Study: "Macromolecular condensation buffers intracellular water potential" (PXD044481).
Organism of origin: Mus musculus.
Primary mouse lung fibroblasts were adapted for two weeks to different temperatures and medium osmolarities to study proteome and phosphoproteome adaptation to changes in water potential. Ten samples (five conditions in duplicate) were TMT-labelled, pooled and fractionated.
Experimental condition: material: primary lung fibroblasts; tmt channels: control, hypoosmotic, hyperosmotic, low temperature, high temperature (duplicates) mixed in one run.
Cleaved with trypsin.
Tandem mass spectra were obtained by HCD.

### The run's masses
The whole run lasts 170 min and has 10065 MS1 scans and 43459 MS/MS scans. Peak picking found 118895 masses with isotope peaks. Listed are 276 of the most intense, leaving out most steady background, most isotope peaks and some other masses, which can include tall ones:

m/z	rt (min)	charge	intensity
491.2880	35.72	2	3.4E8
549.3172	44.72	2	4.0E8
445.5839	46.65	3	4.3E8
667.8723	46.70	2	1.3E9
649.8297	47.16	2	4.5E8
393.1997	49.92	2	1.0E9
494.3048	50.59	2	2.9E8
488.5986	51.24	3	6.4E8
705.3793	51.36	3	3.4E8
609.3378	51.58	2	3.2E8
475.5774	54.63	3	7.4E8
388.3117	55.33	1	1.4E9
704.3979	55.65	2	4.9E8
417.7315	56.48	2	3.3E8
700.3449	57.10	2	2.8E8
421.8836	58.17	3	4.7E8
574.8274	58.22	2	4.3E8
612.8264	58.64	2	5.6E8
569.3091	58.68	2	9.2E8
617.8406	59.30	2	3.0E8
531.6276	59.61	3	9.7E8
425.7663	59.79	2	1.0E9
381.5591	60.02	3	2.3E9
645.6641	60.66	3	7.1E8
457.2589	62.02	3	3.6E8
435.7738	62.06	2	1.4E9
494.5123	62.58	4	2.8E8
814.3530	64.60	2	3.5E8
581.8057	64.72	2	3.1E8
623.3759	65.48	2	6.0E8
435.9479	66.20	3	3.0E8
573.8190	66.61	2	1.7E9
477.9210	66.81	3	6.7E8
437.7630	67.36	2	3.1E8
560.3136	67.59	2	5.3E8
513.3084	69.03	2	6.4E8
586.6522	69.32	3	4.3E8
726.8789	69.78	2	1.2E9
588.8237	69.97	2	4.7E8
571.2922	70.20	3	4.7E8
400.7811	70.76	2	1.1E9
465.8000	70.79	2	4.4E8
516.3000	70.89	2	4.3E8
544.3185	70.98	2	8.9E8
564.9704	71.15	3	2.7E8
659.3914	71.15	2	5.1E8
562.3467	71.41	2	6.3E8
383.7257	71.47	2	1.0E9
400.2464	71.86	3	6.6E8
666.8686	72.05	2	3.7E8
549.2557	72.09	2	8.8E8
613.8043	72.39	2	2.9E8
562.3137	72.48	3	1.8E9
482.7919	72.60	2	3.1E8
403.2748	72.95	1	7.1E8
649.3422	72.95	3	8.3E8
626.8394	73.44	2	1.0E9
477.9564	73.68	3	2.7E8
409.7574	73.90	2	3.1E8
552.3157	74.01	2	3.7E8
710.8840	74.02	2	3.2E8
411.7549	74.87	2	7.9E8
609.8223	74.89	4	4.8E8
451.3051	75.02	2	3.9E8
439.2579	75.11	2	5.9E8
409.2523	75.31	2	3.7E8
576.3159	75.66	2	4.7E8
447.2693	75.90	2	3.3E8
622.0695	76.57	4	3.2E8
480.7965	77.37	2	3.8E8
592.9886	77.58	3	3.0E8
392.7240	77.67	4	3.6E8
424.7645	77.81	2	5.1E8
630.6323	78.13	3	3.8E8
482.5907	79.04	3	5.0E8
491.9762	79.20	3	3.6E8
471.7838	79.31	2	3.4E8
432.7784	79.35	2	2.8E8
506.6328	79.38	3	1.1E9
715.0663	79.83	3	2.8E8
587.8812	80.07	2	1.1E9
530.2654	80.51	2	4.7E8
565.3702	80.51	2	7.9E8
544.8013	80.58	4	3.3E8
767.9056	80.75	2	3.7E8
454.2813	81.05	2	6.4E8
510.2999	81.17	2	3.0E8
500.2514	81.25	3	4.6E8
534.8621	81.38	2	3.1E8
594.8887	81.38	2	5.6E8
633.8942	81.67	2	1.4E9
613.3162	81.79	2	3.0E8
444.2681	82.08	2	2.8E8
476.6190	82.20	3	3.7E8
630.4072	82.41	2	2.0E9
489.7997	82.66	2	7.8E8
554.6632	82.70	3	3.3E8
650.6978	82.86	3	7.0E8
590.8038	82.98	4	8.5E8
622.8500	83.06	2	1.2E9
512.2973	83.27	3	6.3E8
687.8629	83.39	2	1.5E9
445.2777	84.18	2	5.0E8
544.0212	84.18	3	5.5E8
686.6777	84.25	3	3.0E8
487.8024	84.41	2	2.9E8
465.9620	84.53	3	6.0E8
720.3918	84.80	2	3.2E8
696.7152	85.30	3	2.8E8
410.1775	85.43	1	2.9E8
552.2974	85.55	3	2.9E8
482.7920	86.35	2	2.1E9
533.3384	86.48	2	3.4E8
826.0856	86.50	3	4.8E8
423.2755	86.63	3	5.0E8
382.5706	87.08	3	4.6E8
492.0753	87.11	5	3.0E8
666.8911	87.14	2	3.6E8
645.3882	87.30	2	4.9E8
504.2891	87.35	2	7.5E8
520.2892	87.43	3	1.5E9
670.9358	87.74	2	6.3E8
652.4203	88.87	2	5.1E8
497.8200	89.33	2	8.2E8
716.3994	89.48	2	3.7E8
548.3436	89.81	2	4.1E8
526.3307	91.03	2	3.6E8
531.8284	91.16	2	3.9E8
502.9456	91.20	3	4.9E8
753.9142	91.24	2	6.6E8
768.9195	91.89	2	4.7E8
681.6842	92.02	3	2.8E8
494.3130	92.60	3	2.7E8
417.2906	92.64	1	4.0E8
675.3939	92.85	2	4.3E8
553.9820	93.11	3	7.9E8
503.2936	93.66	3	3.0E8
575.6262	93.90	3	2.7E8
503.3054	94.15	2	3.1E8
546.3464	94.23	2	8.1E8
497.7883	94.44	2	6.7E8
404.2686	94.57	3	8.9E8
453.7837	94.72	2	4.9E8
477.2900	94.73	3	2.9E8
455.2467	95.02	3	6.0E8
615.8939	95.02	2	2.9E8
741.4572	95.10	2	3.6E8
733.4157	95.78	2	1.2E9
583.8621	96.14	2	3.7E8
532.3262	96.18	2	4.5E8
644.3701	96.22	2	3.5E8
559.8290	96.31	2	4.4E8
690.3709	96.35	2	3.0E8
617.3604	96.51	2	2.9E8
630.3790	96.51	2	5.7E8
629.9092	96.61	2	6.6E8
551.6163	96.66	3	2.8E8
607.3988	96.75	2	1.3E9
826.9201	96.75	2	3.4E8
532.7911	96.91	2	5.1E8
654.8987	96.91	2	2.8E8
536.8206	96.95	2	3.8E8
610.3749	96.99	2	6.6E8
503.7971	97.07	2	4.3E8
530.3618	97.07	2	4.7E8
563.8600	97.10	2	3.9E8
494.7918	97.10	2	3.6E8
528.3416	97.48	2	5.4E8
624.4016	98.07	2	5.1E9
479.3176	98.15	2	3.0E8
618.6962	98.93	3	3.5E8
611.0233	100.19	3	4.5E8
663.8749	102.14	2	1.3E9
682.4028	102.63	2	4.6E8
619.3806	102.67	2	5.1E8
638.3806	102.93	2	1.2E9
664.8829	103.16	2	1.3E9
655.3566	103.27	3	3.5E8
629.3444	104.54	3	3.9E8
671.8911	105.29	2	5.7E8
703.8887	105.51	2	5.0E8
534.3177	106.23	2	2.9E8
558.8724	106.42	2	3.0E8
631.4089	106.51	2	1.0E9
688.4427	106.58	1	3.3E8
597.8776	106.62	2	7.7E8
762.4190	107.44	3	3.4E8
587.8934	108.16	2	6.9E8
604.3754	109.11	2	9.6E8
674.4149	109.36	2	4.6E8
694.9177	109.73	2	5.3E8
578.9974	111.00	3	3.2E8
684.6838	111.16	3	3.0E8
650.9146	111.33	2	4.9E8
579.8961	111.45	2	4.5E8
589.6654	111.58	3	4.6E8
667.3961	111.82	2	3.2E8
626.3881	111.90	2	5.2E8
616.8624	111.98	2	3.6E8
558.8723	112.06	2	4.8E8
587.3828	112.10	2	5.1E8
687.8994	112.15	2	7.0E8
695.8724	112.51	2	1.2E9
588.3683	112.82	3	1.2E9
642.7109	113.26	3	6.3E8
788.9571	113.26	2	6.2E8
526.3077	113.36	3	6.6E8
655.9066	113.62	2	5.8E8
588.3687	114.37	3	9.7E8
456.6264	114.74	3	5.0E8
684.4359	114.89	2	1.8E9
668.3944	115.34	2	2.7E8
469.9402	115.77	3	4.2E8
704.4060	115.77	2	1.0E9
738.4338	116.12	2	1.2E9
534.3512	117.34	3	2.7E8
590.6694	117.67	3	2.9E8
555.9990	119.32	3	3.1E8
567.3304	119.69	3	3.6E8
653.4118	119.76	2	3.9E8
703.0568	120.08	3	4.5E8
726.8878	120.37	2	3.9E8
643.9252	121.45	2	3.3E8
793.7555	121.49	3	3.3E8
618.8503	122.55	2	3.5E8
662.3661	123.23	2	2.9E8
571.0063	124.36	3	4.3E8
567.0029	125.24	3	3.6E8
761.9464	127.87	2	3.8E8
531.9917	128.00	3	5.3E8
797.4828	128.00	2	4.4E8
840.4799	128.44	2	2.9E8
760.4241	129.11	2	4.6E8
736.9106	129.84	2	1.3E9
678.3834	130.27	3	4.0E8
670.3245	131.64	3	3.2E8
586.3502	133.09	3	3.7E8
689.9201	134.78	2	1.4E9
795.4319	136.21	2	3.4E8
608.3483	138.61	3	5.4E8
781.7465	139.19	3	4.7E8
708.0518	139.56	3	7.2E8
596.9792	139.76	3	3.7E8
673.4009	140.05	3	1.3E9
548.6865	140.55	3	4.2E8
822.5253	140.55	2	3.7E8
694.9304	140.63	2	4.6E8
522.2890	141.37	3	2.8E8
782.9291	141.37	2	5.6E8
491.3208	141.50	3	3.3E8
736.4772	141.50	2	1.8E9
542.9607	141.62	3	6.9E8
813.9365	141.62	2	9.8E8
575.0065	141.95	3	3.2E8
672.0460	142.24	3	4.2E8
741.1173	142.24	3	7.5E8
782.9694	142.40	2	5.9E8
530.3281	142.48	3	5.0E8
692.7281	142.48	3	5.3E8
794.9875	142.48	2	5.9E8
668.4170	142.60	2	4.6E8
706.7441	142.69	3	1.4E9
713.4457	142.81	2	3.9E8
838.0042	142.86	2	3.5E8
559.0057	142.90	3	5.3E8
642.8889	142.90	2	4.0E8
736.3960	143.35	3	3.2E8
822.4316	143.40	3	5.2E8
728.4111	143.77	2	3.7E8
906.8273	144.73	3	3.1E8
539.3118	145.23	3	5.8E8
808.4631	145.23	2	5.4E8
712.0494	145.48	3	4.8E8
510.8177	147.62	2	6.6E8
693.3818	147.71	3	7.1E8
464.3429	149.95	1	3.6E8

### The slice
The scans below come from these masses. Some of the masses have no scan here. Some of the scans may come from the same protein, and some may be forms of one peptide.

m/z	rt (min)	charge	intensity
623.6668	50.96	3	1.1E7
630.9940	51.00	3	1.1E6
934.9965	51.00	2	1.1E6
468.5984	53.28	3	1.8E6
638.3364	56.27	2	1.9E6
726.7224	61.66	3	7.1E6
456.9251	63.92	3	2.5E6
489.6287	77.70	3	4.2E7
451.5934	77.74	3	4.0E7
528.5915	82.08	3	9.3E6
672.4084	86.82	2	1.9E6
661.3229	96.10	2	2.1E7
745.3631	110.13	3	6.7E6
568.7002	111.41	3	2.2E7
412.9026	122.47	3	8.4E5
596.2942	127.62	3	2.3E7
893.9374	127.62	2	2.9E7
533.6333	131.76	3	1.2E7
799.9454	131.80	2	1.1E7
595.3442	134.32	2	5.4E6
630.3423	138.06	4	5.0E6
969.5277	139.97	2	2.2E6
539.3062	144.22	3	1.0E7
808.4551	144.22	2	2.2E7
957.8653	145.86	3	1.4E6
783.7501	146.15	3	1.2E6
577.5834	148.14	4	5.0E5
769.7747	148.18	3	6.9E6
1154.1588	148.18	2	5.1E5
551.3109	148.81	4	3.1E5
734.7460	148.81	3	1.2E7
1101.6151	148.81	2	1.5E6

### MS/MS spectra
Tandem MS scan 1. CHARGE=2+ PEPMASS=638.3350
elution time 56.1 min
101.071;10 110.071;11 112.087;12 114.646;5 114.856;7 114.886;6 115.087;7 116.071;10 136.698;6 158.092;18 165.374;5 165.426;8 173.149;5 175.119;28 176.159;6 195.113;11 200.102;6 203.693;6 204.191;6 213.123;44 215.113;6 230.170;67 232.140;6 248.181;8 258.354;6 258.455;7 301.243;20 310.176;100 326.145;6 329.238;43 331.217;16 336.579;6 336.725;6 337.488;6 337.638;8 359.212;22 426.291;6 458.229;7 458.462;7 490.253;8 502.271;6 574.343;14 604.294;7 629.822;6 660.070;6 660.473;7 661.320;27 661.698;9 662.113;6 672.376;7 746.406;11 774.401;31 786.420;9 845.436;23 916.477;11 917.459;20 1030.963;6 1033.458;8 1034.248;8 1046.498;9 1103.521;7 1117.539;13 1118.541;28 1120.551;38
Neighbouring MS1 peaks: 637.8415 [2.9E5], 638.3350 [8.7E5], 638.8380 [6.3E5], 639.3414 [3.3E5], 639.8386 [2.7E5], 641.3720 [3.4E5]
Annotation: 175.119: y1; 232.140: y2; 502.271: y5; 672.376: y7; 786.420: y8; 917.459: y9; 359.212: b1; 490.253: b2; 604.294: b3; 661.320: b4; 774.401: b5; 845.436: b6; 916.477: b7; 158.092: y1-NH3; 215.113: y2-NH3; 331.217: a1; 746.406: a5; 629.822: precursor-NH3(2+); 101.071: imm. Q; 112.087: imm. R-NH3; 230.170: intact tag
Top hit: (+229.16)-EMNGLAAQGR
Certainty: near certain, 99%
Alternative assignments: none close

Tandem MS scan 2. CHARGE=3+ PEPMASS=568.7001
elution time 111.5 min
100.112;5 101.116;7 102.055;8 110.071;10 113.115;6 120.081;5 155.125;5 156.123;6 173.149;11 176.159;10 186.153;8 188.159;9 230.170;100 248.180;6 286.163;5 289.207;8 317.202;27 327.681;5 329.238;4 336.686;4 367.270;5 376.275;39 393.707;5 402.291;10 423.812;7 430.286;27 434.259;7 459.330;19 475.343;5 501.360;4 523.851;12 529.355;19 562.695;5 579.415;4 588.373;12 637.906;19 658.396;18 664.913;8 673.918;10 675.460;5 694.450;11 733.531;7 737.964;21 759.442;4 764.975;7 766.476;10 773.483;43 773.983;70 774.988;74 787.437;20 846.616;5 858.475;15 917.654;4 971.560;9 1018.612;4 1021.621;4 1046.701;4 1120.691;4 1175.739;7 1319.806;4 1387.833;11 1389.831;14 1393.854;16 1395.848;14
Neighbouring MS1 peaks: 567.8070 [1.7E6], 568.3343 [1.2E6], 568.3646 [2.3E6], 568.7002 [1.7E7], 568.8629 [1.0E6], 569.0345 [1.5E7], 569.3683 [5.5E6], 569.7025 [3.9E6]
Annotation: 376.275: y1; 733.531: y2; 367.270: y2(2+); 846.616: y3; 423.812: y3(2+); 917.654: y4; 459.330: y4(2+); 694.450: y9(2+); 317.202: b1; 664.913: b9(2+); 289.207: a1; 562.695: precursor-H2O(3+); 230.170: intact tag
Top hit: (+229.16)-SSGQVVAIK(+229.16)K(+229.16)
Certainty: long shot, 30%
Alternative assignments: none close

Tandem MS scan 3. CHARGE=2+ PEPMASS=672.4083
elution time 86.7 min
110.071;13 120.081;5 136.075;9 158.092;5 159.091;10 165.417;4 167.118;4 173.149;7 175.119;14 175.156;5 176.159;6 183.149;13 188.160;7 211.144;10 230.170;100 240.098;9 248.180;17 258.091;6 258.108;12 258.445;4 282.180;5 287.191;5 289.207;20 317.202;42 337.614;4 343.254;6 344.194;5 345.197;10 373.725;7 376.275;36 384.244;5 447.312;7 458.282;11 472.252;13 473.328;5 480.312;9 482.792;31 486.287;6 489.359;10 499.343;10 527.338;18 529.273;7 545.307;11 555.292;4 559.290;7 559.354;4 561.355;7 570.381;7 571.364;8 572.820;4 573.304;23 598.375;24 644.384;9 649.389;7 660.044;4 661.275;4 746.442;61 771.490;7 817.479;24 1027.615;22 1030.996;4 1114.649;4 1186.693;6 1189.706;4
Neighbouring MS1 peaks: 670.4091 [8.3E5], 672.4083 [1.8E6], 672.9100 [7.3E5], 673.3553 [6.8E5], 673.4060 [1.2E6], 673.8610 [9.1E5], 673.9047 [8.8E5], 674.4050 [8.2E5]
Annotation: 376.275: y1; 489.359: y2; 649.389: y3; 746.442: y4; 373.725: y4(2+); 817.479: y5; 1027.615: y7; 317.202: b1; 527.338: b3; 598.375: b4; 289.207: a1; 499.343: a3; 570.381: a4; 282.180: PIA internal; 230.170: intact tag
Top hit: (+229.16)-SPIAPC(+57.02)IK(+229.16)
Certainty: near certain, 99%
Alternative assignments: none close

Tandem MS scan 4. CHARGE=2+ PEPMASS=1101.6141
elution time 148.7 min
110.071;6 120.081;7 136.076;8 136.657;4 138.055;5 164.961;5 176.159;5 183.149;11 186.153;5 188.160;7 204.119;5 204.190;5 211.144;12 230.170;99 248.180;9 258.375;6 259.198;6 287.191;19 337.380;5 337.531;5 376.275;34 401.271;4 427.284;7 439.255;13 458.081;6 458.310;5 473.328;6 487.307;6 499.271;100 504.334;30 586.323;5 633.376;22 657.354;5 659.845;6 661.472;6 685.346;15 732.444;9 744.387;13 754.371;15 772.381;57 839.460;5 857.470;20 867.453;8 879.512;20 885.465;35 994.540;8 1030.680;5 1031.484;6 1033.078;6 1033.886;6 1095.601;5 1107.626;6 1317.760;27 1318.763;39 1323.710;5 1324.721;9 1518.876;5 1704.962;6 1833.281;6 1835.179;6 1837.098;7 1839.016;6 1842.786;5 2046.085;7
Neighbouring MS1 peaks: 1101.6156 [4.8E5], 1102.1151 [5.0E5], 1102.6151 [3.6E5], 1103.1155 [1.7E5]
Annotation: 376.275: y1; 504.334: y2; 633.376: y3; 732.444: y4; 879.512: y5; 994.540: y6; 1107.626: y7; 1317.760: y9; 287.191: b1; 499.271: b3; 685.346: b4; 772.381: b5; 885.465: b6; 1095.601: b8; 1323.710: b10; 487.307: y2-NH3; 754.371: b5-H2O; 867.453: b6-H2O; 259.198: a1; 657.354: a4; 744.387: a5; 857.470: a6; 183.149: IP-CO internal; 211.144: IP internal; 439.255: PILD internal; 586.323: PILDF internal; 120.081: imm. F; 230.170: intact tag; 1318.763: y9+i
Top hit: (+229.16)-GPDWSIPILDFVEQK(+229.16)
Certainty: near certain, 99%
Alternative assignments: none close

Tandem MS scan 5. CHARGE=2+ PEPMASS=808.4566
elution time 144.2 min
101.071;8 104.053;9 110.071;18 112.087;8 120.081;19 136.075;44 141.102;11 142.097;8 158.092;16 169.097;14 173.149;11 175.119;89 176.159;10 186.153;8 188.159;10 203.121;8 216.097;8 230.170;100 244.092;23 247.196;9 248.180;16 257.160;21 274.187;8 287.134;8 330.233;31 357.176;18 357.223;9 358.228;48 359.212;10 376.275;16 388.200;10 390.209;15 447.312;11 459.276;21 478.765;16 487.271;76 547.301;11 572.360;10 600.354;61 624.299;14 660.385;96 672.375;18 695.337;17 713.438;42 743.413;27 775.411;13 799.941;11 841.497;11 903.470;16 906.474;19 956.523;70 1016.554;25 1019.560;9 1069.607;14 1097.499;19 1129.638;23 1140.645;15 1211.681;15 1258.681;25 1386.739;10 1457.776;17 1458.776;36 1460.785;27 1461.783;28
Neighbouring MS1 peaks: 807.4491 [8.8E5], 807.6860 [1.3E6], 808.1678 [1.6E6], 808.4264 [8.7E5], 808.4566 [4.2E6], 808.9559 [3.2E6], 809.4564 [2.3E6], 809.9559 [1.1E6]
Annotation: 175.119: y1; 274.187: y2; 547.301: y5; 660.385: y6; 775.411: y7; 903.470: y8; 1016.554: y9; 1129.638: y10; 1258.681: y11; 358.228: b1; 487.271: b2; 600.354: b3; 713.438: b4; 841.497: b5; 956.523: b6; 1069.607: b7; 1140.645: b8; 1211.681: b9; 158.092: y1-NH3; 257.160: y2-NH3; 388.200: y3-NH3; 330.233: a1; 459.276: a2; 572.360: a3; 799.941: precursor-NH3(2+); 216.097: QD-CO internal; 244.092: QD internal; 357.176: IQD internal; 101.071: imm. Q; 104.053: imm. M; 112.087: imm. R-NH3; 230.170: intact tag
Top hit: (+229.16)-QEIIQDLAAMVR
Certainty: near certain, 99%
Alternative assignments: none close

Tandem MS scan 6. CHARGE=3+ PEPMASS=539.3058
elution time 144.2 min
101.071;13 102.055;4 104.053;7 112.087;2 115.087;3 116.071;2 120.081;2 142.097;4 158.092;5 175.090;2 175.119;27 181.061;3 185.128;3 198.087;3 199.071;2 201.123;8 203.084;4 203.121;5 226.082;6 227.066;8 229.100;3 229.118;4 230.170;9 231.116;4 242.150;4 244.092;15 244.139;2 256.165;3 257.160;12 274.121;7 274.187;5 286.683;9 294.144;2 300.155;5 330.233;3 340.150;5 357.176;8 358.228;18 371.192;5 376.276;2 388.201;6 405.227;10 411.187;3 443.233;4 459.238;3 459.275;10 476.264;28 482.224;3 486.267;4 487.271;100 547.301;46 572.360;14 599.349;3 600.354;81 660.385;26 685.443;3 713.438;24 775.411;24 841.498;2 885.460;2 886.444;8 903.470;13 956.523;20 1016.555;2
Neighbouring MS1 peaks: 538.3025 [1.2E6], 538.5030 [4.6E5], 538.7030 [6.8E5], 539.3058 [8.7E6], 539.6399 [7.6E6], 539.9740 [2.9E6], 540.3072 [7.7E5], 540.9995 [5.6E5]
The same neutral mass as scan 5, at another charge and at about the same time. The peaks in common include that scan's b6, y1, y2, y5, y6, y7, y8 and y9.
Annotation: 175.119: y1; 274.187: y2; 405.227: y3; 476.264: y4; 547.301: y5; 660.385: y6; 775.411: y7; 903.470: y8; 1016.555: y9; 358.228: b1; 487.271: b2; 600.354: b3; 713.438: b4; 841.498: b5; 956.523: b6; 158.092: y1-NH3; 257.160: y2-NH3; 388.201: y3-NH3; 459.238: y4-NH3; 885.460: y8-H2O; 886.444: y8-NH3; 443.233: y8-H2O(2+); 330.233: a1; 459.275: a2; 572.360: a3; 685.443: a4; 175.090: AM-CO internal; 185.128: LA internal; 201.123: DL-CO internal; 203.084: AM internal; 203.121: MV-CO internal; 229.118: DL internal; 231.116: MV internal; 242.150: IQ internal; 244.092: QD internal; 256.165: LAA internal; 274.121: AAM internal; 300.155: DLA internal; 357.176: IQD internal; 371.192: DLAA internal; 101.071: imm. Q; 102.055: imm. E; 104.053: imm. M; 112.087: imm. R-NH3; 230.170: intact tag
Top hit: (+229.16)-QEIIQDLAAMVR
Certainty: near certain, 99%
Alternative assignments: none close

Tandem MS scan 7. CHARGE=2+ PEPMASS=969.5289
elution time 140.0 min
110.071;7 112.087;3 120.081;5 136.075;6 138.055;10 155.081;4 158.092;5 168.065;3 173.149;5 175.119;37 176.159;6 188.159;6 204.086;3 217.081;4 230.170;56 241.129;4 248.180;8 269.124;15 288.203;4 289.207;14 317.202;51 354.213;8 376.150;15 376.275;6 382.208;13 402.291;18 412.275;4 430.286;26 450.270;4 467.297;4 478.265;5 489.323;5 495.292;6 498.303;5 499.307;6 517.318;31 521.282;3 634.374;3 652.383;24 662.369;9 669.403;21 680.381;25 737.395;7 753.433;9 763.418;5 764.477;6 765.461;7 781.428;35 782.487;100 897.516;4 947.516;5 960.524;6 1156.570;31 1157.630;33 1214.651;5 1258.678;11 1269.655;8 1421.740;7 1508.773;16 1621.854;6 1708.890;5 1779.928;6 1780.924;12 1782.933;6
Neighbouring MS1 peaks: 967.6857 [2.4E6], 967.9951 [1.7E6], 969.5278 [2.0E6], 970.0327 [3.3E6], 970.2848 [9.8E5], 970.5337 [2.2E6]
Annotation: 175.119: y1; 288.203: y2; 669.403: y6; 782.487: y7; 897.516: y8; 1157.630: y10; 1258.678: y11; 1421.740: y12; 1508.773: y13; 1621.854: y14; 317.202: b1; 430.286: b2; 517.318: b3; 680.381: b4; 781.428: b5; 1156.570: b8; 1269.655: b9; 158.092: y1-NH3; 498.303: y4-NH3; 652.383: y6-NH3; 765.461: y7-NH3; 412.275: b2-H2O; 499.307: b3-H2O; 662.369: b4-H2O; 763.418: b5-H2O; 289.207: a1; 402.291: a2; 489.323: a3; 753.433: a5; 960.524: precursor-H2O(2+); 155.081: PG internal; 269.124: PGN internal; 376.150: PYD internal; 382.208: LPGN internal; 495.292: PGNLL internal; 112.087: imm. R-NH3; 136.075: imm. Y; 230.170: intact tag
Top hit: (+229.16)-SISYTPYDLPGNLLR
Certainty: near certain, 99%
Alternative assignments: none close

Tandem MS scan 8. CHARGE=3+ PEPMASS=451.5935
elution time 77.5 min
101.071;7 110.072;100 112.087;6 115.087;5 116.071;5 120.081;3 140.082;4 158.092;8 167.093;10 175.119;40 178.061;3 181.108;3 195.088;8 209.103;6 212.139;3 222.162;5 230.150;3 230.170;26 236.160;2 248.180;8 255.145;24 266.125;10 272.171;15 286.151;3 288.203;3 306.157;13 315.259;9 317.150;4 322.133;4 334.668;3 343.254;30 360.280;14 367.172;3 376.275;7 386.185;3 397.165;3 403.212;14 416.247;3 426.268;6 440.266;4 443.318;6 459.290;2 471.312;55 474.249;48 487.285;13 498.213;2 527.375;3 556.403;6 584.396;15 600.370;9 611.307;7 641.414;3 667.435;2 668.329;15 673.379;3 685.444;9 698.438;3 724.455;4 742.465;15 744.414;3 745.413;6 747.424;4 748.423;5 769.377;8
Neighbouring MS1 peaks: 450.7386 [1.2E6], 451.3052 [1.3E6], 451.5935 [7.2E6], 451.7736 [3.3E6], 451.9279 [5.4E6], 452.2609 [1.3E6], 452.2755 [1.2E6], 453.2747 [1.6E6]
Annotation: 175.119: y1; 272.171: y2; 403.212: y3; 474.249: y4; 611.307: y5; 306.157: y5(2+); 668.329: y6; 334.668: y6(2+); 769.377: y7; 343.254: b1; 471.312: b2; 584.396: b3; 685.444: b4; 742.465: b5; 440.266: b6(2+); 158.092: y1-NH3; 255.145: y2-NH3; 386.185: y3-NH3; 667.435: b4-H2O; 724.455: b5-H2O; 315.259: a1; 443.318: a2; 556.403: a3; 167.093: GH-CO internal; 181.108: HA-CO internal; 195.088: GH internal; 209.103: HA internal; 266.125: GHA internal; 367.172: TGHA internal; 397.165: GHAM internal; 101.071: imm. Q; 110.072: imm. H; 112.087: imm. R-NH3; 230.170: intact tag
Top hit: (+229.16)-LQLTGHAMPR
Certainty: near certain, 99%
Alternative assignments: none close

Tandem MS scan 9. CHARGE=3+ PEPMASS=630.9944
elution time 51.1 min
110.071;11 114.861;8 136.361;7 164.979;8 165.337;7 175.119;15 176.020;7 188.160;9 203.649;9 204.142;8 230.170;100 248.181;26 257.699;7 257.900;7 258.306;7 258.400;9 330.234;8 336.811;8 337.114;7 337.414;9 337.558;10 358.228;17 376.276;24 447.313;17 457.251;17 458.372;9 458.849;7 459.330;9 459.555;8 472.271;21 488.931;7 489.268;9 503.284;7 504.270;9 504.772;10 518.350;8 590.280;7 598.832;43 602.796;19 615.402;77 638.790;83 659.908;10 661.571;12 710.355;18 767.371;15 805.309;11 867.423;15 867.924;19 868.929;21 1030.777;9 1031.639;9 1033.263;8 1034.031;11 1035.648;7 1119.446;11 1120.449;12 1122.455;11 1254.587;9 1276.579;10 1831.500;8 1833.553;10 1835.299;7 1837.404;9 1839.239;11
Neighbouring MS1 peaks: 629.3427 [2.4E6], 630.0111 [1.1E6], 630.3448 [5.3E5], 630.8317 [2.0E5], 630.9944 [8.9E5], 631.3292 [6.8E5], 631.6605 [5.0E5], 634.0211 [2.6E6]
Annotation: 376.276: y1; 447.313: y2; 518.350: y3; 615.402: y4; 710.355: y14(2+); 767.371: y15(2+); 358.228: b1; 472.271: b2; 1276.579: b12; 330.234: a1; 230.170: intact tag
Top hit: (+229.16)-QNPAGPGSSGGDPAAK(+229.16) + a sodium ion in place of a proton (+21.982 Da) (site open)
Certainty: toss-up, 40%
Alternative assignments: none close

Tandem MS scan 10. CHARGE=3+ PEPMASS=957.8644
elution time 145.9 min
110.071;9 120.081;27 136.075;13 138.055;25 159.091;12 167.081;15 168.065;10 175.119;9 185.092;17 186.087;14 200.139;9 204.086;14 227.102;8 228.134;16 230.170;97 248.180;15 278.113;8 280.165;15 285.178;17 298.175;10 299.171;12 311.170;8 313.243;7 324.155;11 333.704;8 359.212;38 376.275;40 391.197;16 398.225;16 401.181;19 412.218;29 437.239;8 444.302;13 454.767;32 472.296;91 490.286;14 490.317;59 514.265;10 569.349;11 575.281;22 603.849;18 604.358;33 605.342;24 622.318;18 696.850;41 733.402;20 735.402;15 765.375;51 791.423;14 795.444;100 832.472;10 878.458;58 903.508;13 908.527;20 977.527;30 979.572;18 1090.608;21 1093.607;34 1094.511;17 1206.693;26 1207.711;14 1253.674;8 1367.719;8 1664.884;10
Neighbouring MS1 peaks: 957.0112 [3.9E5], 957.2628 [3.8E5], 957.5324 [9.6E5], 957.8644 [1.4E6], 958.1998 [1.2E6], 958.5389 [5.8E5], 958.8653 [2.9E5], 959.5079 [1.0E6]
Annotation: 376.275: y1; 490.317: y2; 605.342: y3; 765.375: y4; 878.458: y5; 977.527: y6; 1090.608: y7; 1253.674: y8; 1367.719: y9; 1664.884: y12; 359.212: b1; 472.296: b2; 569.349: b3; 795.444: b5; 908.527: b6; 979.572: b7; 1093.607: b8; 1206.693: b9; 444.302: a2; 167.081: PS-H2O internal; 185.092: PS internal; 186.087: AN internal; 200.139: NL-CO internal; 227.102: PE internal; 228.134: NL internal; 278.113: NY internal; 280.165: LPS-H2O internal; 298.175: LPS internal; 299.171: LAN internal; 324.155: PPE internal; 391.197: LNY internal; 412.218: NLPS internal; 437.239: IPPE internal; 575.281: PSLNY internal; 622.318: PPELAN internal; 136.075: imm. Y; 230.170: intact tag
Top hit: (+229.16)-EIPPELANLPSLNYLVLC(+57.02)DNK(+229.16) isolated at M+1
Certainty: near certain, 99%
Alternative assignments: none close

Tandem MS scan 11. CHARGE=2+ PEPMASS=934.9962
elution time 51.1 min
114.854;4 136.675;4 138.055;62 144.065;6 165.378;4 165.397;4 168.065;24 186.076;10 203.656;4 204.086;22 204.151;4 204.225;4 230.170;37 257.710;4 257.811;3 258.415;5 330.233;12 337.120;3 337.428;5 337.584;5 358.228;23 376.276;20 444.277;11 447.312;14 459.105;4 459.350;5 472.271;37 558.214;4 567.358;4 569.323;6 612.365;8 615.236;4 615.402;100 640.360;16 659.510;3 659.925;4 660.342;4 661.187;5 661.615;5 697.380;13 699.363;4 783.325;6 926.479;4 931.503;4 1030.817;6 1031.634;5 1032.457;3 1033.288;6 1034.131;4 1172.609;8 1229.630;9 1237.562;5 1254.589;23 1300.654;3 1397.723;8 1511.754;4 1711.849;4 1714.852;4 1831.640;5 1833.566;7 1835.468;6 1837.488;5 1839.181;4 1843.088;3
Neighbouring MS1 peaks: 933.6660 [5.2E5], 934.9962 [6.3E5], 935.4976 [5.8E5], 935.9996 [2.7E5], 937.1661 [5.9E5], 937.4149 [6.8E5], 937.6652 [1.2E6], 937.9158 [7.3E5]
Annotation: 376.276: y1; 447.312: y2; 615.402: y4; 931.503: y8; 1172.609: y11; 1229.630: y12; 1397.723: y14; 699.363: y14(2+); 1511.754: y15; 358.228: b1; 472.271: b2; 569.323: b3; 640.360: b4; 697.380: b5; 1254.589: b12; 1237.562: b12-NH3; 330.233: a1; 444.277: a2; 612.365: a4; 926.479: precursor-NH3(2+); 230.170: intact tag
Top hit: (+229.16)-QNPAGPGSSGGDPAAK(+229.16)
Certainty: near certain, 99%
Alternative assignments: none close

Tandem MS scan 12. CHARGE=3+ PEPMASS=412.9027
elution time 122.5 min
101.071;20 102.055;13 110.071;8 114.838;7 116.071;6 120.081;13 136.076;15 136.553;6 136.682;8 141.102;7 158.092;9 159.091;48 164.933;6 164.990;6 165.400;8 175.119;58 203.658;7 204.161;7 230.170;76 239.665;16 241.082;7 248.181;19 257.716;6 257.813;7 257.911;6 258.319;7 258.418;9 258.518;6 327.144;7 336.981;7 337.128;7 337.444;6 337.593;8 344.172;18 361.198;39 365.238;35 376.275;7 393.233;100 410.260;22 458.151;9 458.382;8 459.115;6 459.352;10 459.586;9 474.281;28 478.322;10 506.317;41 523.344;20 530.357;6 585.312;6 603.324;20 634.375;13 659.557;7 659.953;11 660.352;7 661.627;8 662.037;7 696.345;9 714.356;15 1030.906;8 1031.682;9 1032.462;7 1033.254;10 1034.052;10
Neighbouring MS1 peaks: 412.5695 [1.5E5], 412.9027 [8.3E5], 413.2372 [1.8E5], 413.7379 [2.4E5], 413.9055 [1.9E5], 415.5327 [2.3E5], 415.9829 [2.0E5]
Annotation: 175.119: y1; 361.198: y2; 474.281: y3; 603.324: y4; 393.233: b1; 506.317: b2; 634.375: b3; 158.092: y1-NH3; 344.172: y2-NH3; 585.312: y4-H2O; 714.356: y5-NH3; 365.238: a1; 478.322: a2; 101.071: imm. Q; 102.055: imm. E; 136.076: imm. Y; 159.091: imm. W; 230.170: intact tag
Top hit: (+229.16)-YIQELWR
Certainty: near certain, 99%
Alternative assignments: none close

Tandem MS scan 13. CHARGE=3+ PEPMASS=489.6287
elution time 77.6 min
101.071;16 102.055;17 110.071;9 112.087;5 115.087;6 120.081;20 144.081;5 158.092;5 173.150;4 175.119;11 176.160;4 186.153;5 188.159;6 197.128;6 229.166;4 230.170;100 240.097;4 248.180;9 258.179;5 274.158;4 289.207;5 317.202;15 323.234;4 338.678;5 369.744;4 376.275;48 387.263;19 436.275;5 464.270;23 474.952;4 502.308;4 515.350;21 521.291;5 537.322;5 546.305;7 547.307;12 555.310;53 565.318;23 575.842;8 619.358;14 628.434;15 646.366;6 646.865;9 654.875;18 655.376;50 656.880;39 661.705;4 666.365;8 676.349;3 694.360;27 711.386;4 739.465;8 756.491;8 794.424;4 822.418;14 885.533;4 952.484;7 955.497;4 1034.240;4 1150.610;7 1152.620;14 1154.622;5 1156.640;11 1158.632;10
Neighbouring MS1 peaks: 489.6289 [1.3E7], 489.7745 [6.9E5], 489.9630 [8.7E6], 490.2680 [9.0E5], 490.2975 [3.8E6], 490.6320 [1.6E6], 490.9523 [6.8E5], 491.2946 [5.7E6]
Annotation: 376.275: y1; 323.234: y3(2+); 387.263: y4(2+); 502.308: y6(2+); 575.842: y7(2+); 317.202: b1; 464.270: b2; 565.318: b3; 694.360: b4; 822.418: b5; 546.305: b7(2+); 515.350: y2-NH3; 258.179: y2-NH3(2+); 628.434: y3-NH3; 756.491: y4-NH3; 885.533: y5-NH3; 547.307: b3-H2O; 676.349: b4-H2O; 289.207: a1; 436.275: a2; 537.322: a3; 666.365: a4; 794.424: a5; 101.071: imm. Q; 102.055: imm. E; 112.087: imm. R-NH3; 120.081: imm. F; 230.170: intact tag
Top hit: (+229.16)-SFTEQLRK(+229.16)
Certainty: near certain, 99%
Alternative assignments: none close

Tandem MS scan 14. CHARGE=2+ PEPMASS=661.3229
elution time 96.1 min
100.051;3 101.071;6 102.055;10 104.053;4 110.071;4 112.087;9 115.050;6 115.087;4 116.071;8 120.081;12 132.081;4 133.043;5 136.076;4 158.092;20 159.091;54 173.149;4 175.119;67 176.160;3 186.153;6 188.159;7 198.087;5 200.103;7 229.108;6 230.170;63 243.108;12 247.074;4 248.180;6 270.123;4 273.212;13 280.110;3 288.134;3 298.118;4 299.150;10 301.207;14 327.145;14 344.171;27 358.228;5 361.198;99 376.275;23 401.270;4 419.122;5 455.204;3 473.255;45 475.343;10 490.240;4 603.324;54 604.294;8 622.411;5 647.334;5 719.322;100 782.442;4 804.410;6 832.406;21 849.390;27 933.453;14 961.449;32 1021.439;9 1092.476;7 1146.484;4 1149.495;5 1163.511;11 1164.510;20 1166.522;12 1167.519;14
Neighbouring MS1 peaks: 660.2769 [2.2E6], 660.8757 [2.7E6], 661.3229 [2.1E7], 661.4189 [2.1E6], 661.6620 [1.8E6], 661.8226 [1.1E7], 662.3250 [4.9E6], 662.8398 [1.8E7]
Annotation: 175.119: y1; 361.198: y2; 490.240: y3; 603.324: y4; 849.390: y6; 1021.439: y8; 301.207: b1; 358.228: b2; 473.255: b3; 604.294: b4; 719.322: b5; 832.406: b6; 961.449: b7; 158.092: y1-NH3; 344.171: y2-NH3; 273.212: a1; 804.410: a6; 933.453: a7; 247.074: DM internal; 419.122: GDMD internal; 102.055: imm. E; 104.053: imm. M; 112.087: imm. R-NH3; 159.091: imm. W; 230.170: intact tag
Top hit: (+229.16)-AGDMDLEWR
Certainty: near certain, 99%
Alternative assignments: none close

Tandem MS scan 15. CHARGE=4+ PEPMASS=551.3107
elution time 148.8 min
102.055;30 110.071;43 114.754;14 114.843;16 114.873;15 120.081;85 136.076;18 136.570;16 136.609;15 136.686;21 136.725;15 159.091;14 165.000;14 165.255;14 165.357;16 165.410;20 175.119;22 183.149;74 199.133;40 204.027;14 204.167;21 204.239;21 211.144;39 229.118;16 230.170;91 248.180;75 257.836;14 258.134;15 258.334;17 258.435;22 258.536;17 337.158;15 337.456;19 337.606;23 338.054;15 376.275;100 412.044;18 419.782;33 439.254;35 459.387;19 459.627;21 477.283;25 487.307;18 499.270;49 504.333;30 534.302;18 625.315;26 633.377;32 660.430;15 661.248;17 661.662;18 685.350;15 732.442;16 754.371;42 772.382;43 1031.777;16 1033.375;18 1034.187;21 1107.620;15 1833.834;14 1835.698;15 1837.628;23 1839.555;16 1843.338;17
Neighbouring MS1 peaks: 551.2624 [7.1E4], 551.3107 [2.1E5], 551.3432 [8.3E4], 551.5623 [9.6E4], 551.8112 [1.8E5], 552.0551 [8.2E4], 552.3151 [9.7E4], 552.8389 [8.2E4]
The same neutral mass as scan 4, at another charge and at about the same time. Shared peaks include that scan's b3, b4, b5, y1, y2, y3, y4 and y7.
Annotation: 376.275: y1; 504.333: y2; 633.377: y3; 732.442: y4; 1107.620: y7; 499.270: b3; 685.350: b4; 772.382: b5; 487.307: y2-NH3; 754.371: b5-H2O; 439.254: PILD internal; 102.055: imm. E; 120.081: imm. F; 159.091: imm. W; 230.170: intact tag
Top hit: (+229.16)-GPDWSIPILDFVEQK(+229.16)
Certainty: near certain, 99%
Alternative assignments: none close

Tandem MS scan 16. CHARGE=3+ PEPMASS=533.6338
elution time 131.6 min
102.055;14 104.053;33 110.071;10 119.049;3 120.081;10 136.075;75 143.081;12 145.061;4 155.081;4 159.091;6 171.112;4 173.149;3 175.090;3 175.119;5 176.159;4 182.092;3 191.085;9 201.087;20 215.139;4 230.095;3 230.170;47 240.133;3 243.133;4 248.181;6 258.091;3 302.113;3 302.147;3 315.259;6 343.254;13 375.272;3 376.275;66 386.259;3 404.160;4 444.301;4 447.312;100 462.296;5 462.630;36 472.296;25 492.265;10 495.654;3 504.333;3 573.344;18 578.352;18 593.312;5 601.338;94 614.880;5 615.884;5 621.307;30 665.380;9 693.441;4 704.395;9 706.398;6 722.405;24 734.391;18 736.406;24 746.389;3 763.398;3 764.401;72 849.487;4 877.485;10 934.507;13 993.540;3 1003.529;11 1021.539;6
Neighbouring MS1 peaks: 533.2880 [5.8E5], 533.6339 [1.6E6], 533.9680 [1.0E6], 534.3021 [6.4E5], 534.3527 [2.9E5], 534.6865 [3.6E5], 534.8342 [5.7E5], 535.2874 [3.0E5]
Annotation: 376.275: y1; 447.312: y2; 578.352: y3; 665.380: y4; 722.405: y5; 343.254: b1; 472.296: b2; 601.338: b3; 764.401: b4; 877.485: b5; 934.507: b6; 1021.539: b7; 704.395: y5-H2O; 746.389: b4-H2O; 1003.529: b7-H2O; 315.259: a1; 444.301: a2; 573.344: a3; 736.406: a4; 849.487: a5; 993.540: a7; 145.061: GS internal; 171.112: LG internal; 102.055: imm. E; 104.053: imm. M; 136.075: imm. Y; 230.170: intact tag
Top hit: (+229.16)-LEEYLGSMAK(+229.16)
Certainty: near certain, 99%
Alternative assignments: none close

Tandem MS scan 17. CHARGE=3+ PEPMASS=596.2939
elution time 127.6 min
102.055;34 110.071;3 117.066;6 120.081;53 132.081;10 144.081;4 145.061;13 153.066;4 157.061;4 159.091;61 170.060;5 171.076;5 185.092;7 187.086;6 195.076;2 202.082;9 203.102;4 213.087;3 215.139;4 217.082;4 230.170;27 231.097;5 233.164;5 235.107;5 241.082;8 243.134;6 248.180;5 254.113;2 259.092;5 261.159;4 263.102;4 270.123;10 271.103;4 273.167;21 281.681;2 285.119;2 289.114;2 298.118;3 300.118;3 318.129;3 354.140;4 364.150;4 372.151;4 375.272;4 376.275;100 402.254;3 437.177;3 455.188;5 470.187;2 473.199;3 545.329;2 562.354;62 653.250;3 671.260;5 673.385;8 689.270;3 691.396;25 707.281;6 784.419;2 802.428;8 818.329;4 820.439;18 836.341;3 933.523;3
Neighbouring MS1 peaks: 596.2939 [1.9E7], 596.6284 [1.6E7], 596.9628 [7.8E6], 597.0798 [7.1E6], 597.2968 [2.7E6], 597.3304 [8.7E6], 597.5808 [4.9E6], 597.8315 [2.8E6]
Annotation: 376.275: y1; 562.354: y2; 281.681: y2(2+); 691.396: y3; 820.439: y4; 933.523: y5; 145.061: b2; 202.082: b3; 289.114: b4; 707.281: b8; 545.329: y2-NH3; 273.167: y2-NH3(2+); 673.385: y3-H2O; 802.428: y4-H2O; 271.103: b4-H2O; 372.151: b5-H2O; 473.199: b6-H2O; 689.270: b8-H2O; 836.341: b9-H2O; 117.066: a2; 185.092: TT-H2O internal; 203.102: TT internal; 215.139: LE-CO internal; 217.082: TD internal; 231.097: EE-CO internal; 233.164: FL-CO internal; 235.107: DF-CO internal; 241.082: EE-H2O internal; 243.134: LE internal; 259.092: EE internal; 261.159: FL internal; 263.102: DF internal; 300.118: TTD-H2O internal; 318.129: TTD internal; 364.150: TDF internal; 102.055: imm. E; 120.081: imm. F; 159.091: imm. W; 230.170: intact tag
Top hit: SGGSTTTDFLEEWK(+229.16)
Certainty: near certain, 99%
Alternative assignments: none close

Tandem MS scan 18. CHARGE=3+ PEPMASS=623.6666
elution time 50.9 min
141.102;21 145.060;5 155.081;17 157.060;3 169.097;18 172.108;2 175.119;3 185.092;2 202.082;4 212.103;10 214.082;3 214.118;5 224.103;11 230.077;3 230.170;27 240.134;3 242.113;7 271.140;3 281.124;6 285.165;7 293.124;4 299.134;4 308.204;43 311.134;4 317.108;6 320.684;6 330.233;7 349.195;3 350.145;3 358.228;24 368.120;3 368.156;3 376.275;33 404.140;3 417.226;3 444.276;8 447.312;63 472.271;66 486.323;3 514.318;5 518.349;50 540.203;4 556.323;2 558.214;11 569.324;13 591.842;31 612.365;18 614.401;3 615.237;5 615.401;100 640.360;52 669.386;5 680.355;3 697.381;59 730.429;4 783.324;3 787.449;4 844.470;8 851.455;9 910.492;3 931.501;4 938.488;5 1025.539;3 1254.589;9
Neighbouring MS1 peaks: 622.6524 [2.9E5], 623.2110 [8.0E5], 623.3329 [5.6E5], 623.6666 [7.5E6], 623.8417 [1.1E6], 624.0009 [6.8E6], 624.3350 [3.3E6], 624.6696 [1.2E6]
The same neutral mass as scan 11, in a different charge state and at about the same time. Recurring here: scan 11's b3, b4, b5, b12, y1, y2, y4 and y8.
Annotation: 376.275: y1; 447.312: y2; 518.349: y3; 615.401: y4; 308.204: y4(2+); 730.429: y5; 787.449: y6; 844.470: y7; 931.501: y8; 358.228: b1; 472.271: b2; 569.324: b3; 640.360: b4; 697.381: b5; 851.455: b7; 938.488: b8; 1254.589: b12; 680.355: b5-NH3; 330.233: a1; 444.276: a2; 612.365: a4; 669.386: a5; 910.492: a8; 141.102: PA-CO internal; 145.060: GS internal; 155.081: GP internal; 169.097: PA internal; 202.082: SGG internal; 212.103: NP internal; 224.103: PGS-H2O internal; 230.077: GGD internal; 240.134: PAA internal; 242.113: PGS internal; 299.134: GPGS internal; 317.108: SGGD internal; 230.170: intact tag
Top hit: (+229.16)-QNPAGPGSSGGDPAAK(+229.16)
Certainty: near certain, 99%
Alternative assignments: none close

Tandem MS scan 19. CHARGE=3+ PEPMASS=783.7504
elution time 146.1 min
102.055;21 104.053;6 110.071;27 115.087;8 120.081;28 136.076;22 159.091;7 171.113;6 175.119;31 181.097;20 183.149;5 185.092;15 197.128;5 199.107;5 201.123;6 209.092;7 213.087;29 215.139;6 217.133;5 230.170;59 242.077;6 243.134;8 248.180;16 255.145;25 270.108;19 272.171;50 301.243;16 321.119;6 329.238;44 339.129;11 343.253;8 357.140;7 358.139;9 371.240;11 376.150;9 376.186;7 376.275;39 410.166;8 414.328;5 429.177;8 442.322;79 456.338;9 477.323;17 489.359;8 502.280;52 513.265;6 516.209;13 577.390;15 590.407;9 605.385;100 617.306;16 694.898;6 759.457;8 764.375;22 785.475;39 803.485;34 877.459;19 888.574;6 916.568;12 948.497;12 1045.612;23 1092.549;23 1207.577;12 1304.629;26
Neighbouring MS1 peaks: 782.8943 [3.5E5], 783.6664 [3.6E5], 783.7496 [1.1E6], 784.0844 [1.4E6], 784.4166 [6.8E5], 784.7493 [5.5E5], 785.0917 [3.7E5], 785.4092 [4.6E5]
Annotation: 175.119: y1; 272.171: y2; 371.240: y3; 502.280: y4; 617.306: y5; 764.375: y6; 877.459: y7; 948.497: y8; 1092.549: y10; 1207.577: y11; 1304.629: y12; 329.238: b1; 442.322: b2; 605.385: b3; 803.485: b5; 916.568: b6; 1045.612: b7; 255.145: y2-NH3; 243.134: y4-NH3(2+); 785.475: b5-H2O; 301.243: a1; 414.328: a2; 577.390: a3; 888.574: a6; 171.113: PT-CO internal; 181.097: PT-H2O internal; 185.092: PD-CO internal; 197.128: VP internal; 199.107: PT internal; 213.087: PD internal; 215.139: TL internal; 270.108: PDG internal; 357.140: PDGS internal; 376.186: LFD internal; 102.055: imm. E; 104.053: imm. M; 120.081: imm. F; 136.076: imm. Y; 230.170: intact tag
Top hit: (+229.16)-VLYPTLEPDGSALFDMVPR
Certainty: near certain, 99%
Alternative assignments: none close

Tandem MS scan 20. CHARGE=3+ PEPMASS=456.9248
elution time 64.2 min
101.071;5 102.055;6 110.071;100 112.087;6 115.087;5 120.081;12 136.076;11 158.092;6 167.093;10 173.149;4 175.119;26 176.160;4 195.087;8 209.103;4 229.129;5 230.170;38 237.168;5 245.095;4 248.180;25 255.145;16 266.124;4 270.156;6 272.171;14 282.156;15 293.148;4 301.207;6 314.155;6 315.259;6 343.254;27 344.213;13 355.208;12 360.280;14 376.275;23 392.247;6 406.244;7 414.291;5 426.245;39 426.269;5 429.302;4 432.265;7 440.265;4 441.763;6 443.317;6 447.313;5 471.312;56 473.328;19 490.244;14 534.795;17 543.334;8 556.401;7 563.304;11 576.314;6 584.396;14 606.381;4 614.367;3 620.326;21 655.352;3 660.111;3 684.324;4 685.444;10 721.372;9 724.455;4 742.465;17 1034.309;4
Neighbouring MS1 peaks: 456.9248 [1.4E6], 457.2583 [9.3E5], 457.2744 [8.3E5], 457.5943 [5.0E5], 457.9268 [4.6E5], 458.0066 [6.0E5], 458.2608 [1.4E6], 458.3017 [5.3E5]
Relative to scan 8, this peptide measures about 15.99 Da heavier. Recurring here: that scan's b1, b2, b3, b4, b5, b6(2+), y1 and y2. Shifted by that mass, divided by the ion's charge: that scan's y4 to 490.244, y5(2+) to 314.155, y6 to 684.324.
Annotation: 175.119: y1; 272.171: y2; 490.244: y4; 314.155: y5(2+); 684.324: y6; 343.254: b1; 471.312: b2; 584.396: b3; 685.444: b4; 742.465: b5; 440.265: b6(2+); 158.092: y1-NH3; 255.145: y2-NH3; 355.208: y3-CH4SO; 426.245: y4-CH4SO; 563.304: y5-CH4SO; 282.156: y5-CH4SO(2+); 620.326: y6-CH4SO; 721.372: y7-CH4SO; 724.455: b5-H2O; 315.259: a1; 443.317: a2; 556.401: a3; 167.093: GH-CO internal; 195.087: GH internal; 209.103: HA internal; 245.095: M(+15.99)P internal; 266.124: GHA internal; 101.071: imm. Q; 110.071: imm. H; 112.087: imm. R-NH3; 230.170: intact tag
Top hit: (+229.16)-LQLTGHAM(+15.99)PR
Certainty: near certain, 99%
Alternative assignments: none close

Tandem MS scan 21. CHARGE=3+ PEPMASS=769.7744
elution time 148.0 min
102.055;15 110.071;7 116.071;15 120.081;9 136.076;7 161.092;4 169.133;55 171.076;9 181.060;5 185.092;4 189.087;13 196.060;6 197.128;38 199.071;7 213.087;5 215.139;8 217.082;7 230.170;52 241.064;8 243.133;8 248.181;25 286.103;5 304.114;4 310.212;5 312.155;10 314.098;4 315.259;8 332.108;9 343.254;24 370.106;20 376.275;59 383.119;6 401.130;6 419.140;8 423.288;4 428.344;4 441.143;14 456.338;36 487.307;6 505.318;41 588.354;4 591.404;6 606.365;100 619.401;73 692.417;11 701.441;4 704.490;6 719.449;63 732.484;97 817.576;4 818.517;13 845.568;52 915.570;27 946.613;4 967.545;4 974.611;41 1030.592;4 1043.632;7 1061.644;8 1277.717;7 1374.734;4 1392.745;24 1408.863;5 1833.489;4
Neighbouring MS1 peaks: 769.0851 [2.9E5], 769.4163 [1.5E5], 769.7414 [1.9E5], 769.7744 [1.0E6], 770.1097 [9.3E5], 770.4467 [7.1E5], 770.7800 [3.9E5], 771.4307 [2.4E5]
Annotation: 376.275: y1; 505.318: y2; 606.365: y3; 719.449: y4; 818.517: y5; 915.570: y6; 1030.592: y7; 343.254: b1; 456.338: b2; 619.401: b3; 732.484: b4; 845.568: b5; 974.611: b6; 1061.644: b7; 1277.717: b9; 1392.745: b10; 487.307: y2-H2O; 588.354: y3-H2O; 701.441: y4-H2O; 1043.632: b7-H2O; 1374.734: b10-H2O; 315.259: a1; 428.344: a2; 591.404: a3; 704.490: a4; 817.576: a5; 946.613: a6; 161.092: ST-CO internal; 169.133: PV-CO internal; 171.076: ST-H2O internal; 185.092: DP-CO internal; 189.087: ST internal; 197.128: PV internal; 199.071: ES-H2O internal; 213.087: DP internal; 215.139: IT internal; 217.082: ES internal; 243.133: LE internal; 286.103: STD-H2O internal; 304.114: STD internal; 310.212: PVI internal; 312.155: DPV internal; 314.098: TDD-H2O internal; 332.108: TDD internal; 419.140: STDD internal; 102.055: imm. E; 136.076: imm. Y; 230.170: intact tag
Top hit: (+229.16)-LLYLLESTDDPVITEK(+229.16)
Certainty: near certain, 99%
Alternative assignments: none close

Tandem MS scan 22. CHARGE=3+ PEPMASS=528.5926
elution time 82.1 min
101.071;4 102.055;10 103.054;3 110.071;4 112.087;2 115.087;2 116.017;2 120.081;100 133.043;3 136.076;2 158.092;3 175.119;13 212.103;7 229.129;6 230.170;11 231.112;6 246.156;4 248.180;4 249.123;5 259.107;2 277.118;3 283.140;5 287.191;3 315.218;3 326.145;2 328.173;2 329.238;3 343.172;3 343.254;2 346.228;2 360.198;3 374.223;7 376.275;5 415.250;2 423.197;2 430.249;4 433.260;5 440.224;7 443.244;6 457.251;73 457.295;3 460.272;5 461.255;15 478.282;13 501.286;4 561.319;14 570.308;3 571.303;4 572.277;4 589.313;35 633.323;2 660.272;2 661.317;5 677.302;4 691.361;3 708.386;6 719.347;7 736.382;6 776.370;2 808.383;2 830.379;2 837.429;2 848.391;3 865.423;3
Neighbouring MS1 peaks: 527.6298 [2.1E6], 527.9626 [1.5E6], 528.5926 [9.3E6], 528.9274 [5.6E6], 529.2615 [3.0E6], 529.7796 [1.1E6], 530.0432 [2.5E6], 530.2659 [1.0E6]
Annotation: 175.119: y1; 246.156: y2; 360.198: y3; 457.251: y4; 229.129: y4(2+); 572.277: y5; 719.347: y6; 848.391: y7; 287.191: b1; 374.223: b2; 461.255: b3; 589.313: b4; 736.382: b5; 865.423: b6; 158.092: y1-NH3; 343.172: y3-NH3; 440.224: y4-NH3; 830.379: y7-H2O; 443.244: b3-H2O; 571.303: b4-H2O; 346.228: a2; 433.260: a3; 561.319: a4; 708.386: a5; 837.429: a6; 212.103: PN internal; 249.123: FE-CO internal; 259.107: FE-H2O internal; 277.118: FE internal; 283.140: PNA internal; 101.071: imm. Q; 102.055: imm. E; 112.087: imm. R-NH3; 120.081: imm. F; 230.170: intact tag
Top hit: (+229.16)-GSSQFEFDPNAR
Certainty: near certain, 99%
Alternative assignments: none close

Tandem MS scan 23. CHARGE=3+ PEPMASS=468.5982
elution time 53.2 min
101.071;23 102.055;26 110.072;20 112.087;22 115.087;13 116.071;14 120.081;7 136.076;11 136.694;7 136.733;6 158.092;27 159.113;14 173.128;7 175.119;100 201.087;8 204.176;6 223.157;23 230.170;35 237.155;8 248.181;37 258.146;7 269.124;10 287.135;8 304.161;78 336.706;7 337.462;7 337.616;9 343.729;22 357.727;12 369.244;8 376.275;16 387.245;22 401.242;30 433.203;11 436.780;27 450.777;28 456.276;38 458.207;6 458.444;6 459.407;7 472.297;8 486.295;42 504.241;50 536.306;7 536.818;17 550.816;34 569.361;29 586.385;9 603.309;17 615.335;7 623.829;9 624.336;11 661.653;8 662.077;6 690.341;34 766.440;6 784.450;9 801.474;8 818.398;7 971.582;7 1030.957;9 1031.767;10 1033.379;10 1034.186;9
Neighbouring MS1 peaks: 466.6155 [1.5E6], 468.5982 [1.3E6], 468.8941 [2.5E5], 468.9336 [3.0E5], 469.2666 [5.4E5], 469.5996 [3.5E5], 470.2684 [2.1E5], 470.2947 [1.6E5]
Annotation: 175.119: y1; 304.161: y2; 433.203: y3; 504.241: y4; 603.309: y5; 690.341: y6; 818.398: y7; 237.155: b2(2+); 586.385: b3; 357.727: b4(2+); 801.474: b5; 401.242: b5(2+); 450.777: b6(2+); 971.582: b7; 486.295: b7(2+); 550.816: b8(2+); 615.335: b9(2+); 158.092: y1-NH3; 287.135: y2-NH3; 456.276: b2-NH3; 569.361: b3-NH3; 784.450: b5-NH3; 201.087: AE internal; 258.146: SVA internal; 101.071: imm. Q; 102.055: imm. E; 112.087: imm. R-NH3; 230.170: intact tag
Top hit: (+229.16)-RSLQSVAEER
Certainty: near certain, 99%
Alternative assignments: none close

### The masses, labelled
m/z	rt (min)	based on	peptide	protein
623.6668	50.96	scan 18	(+229.16)-QNPAGPGSSGGDPAAK(+229.16)	Pawr
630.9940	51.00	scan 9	(+229.16)-QNPAGPGSSGGDPAAK(+229.16) and a sodium ion in place of a proton (+21.982 Da), position not fixed by the fragments (only a guess)	Pawr, if the peptide is right
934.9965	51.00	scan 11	(+229.16)-QNPAGPGSSGGDPAAK(+229.16)	Pawr
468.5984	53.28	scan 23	(+229.16)-RSLQSVAEER	Rpl15
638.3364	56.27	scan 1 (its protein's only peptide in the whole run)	(+229.16)-EMNGLAAQGR	Aldoc (rests on one peptide)
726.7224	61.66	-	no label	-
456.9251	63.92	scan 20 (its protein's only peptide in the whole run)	(+229.16)-LQLTGHAM(+15.99)PR	Stim1 (rests on one peptide)
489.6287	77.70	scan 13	(+229.16)-SFTEQLRK(+229.16)	Ago2
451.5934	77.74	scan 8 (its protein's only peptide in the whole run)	(+229.16)-LQLTGHAMPR	Stim1 (rests on one peptide)
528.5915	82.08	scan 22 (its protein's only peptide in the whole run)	(+229.16)-GSSQFEFDPNAR	Mmp10 (rests on one peptide)
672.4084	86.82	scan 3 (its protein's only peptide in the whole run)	(+229.16)-SPIAPC(+57.02)IK(+229.16)	Ntn1 (rests on one peptide)
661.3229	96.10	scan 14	(+229.16)-AGDMDLEWR	Plxna1
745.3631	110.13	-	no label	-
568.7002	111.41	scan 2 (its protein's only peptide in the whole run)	(+229.16)-SSGQVVAIK(+229.16)K(+229.16) (only a guess)	Cdkl4, if the peptide is right (rests on one peptide)
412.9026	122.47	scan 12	(+229.16)-YIQELWR	Rpl15
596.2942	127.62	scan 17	SGGSTTTDFLEEWK(+229.16)	Pawr
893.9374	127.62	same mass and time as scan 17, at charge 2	SGGSTTTDFLEEWK(+229.16)	Pawr
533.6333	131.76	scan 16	(+229.16)-LEEYLGSMAK(+229.16)	Exoc7
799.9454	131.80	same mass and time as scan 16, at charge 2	(+229.16)-LEEYLGSMAK(+229.16)	Exoc7
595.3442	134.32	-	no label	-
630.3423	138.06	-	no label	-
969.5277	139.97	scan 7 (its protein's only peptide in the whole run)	(+229.16)-SISYTPYDLPGNLLR	Lrrc58 (rests on one peptide)
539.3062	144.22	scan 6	(+229.16)-QEIIQDLAAMVR	Ago2
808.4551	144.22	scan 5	(+229.16)-QEIIQDLAAMVR	Ago2
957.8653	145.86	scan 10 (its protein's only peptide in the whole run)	(+229.16)-EIPPELANLPSLNYLVLC(+57.02)DNK(+229.16) isolated at M+1	Lrrc58 (rests on one peptide)
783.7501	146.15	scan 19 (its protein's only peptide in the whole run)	(+229.16)-VLYPTLEPDGSALFDMVPR	Protocadherin gamma B2-alpha C (Q8K486) (rests on one peptide)
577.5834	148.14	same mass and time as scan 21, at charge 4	(+229.16)-LLYLLESTDDPVITEK(+229.16)	Armc10
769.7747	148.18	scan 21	(+229.16)-LLYLLESTDDPVITEK(+229.16)	Armc10
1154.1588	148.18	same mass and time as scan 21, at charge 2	(+229.16)-LLYLLESTDDPVITEK(+229.16)	Armc10
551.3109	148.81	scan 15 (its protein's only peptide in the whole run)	(+229.16)-GPDWSIPILDFVEQK(+229.16)	Cfap36 (rests on one peptide)
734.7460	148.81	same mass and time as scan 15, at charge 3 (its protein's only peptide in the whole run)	(+229.16)-GPDWSIPILDFVEQK(+229.16)	Cfap36 (rests on one peptide)
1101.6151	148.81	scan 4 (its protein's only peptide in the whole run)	(+229.16)-GPDWSIPILDFVEQK(+229.16)	Cfap36 (rests on one peptide)

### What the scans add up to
- Scans 5, 6 and 13: 2 peptides of Protein argonaute-2 (Ago2, Q8CJG0). These scans cover residues 470-477 and 637-648 of its 860 residues.
- Scans 7 and 10: 2 peptides of Leucine-rich repeat-containing protein 58 (Lrrc58, Q3UGP9). These scans cover residues 175-195 and 269-283 of its 366 residues.
- Scans 11, 17 and 18: 2 peptides of PRKC apoptosis WT1 regulator protein (Pawr, Q925B0). These scans cover residues 8-21 and 31-46 of its 333 residues. Scan 9 may belong here too.
- Scans 12 and 23: 2 peptides of Large ribosomal subunit protein eL15 (Rpl15, Q9CZM2). These scans cover residues 6-12 and 96-105 of its 204 residues.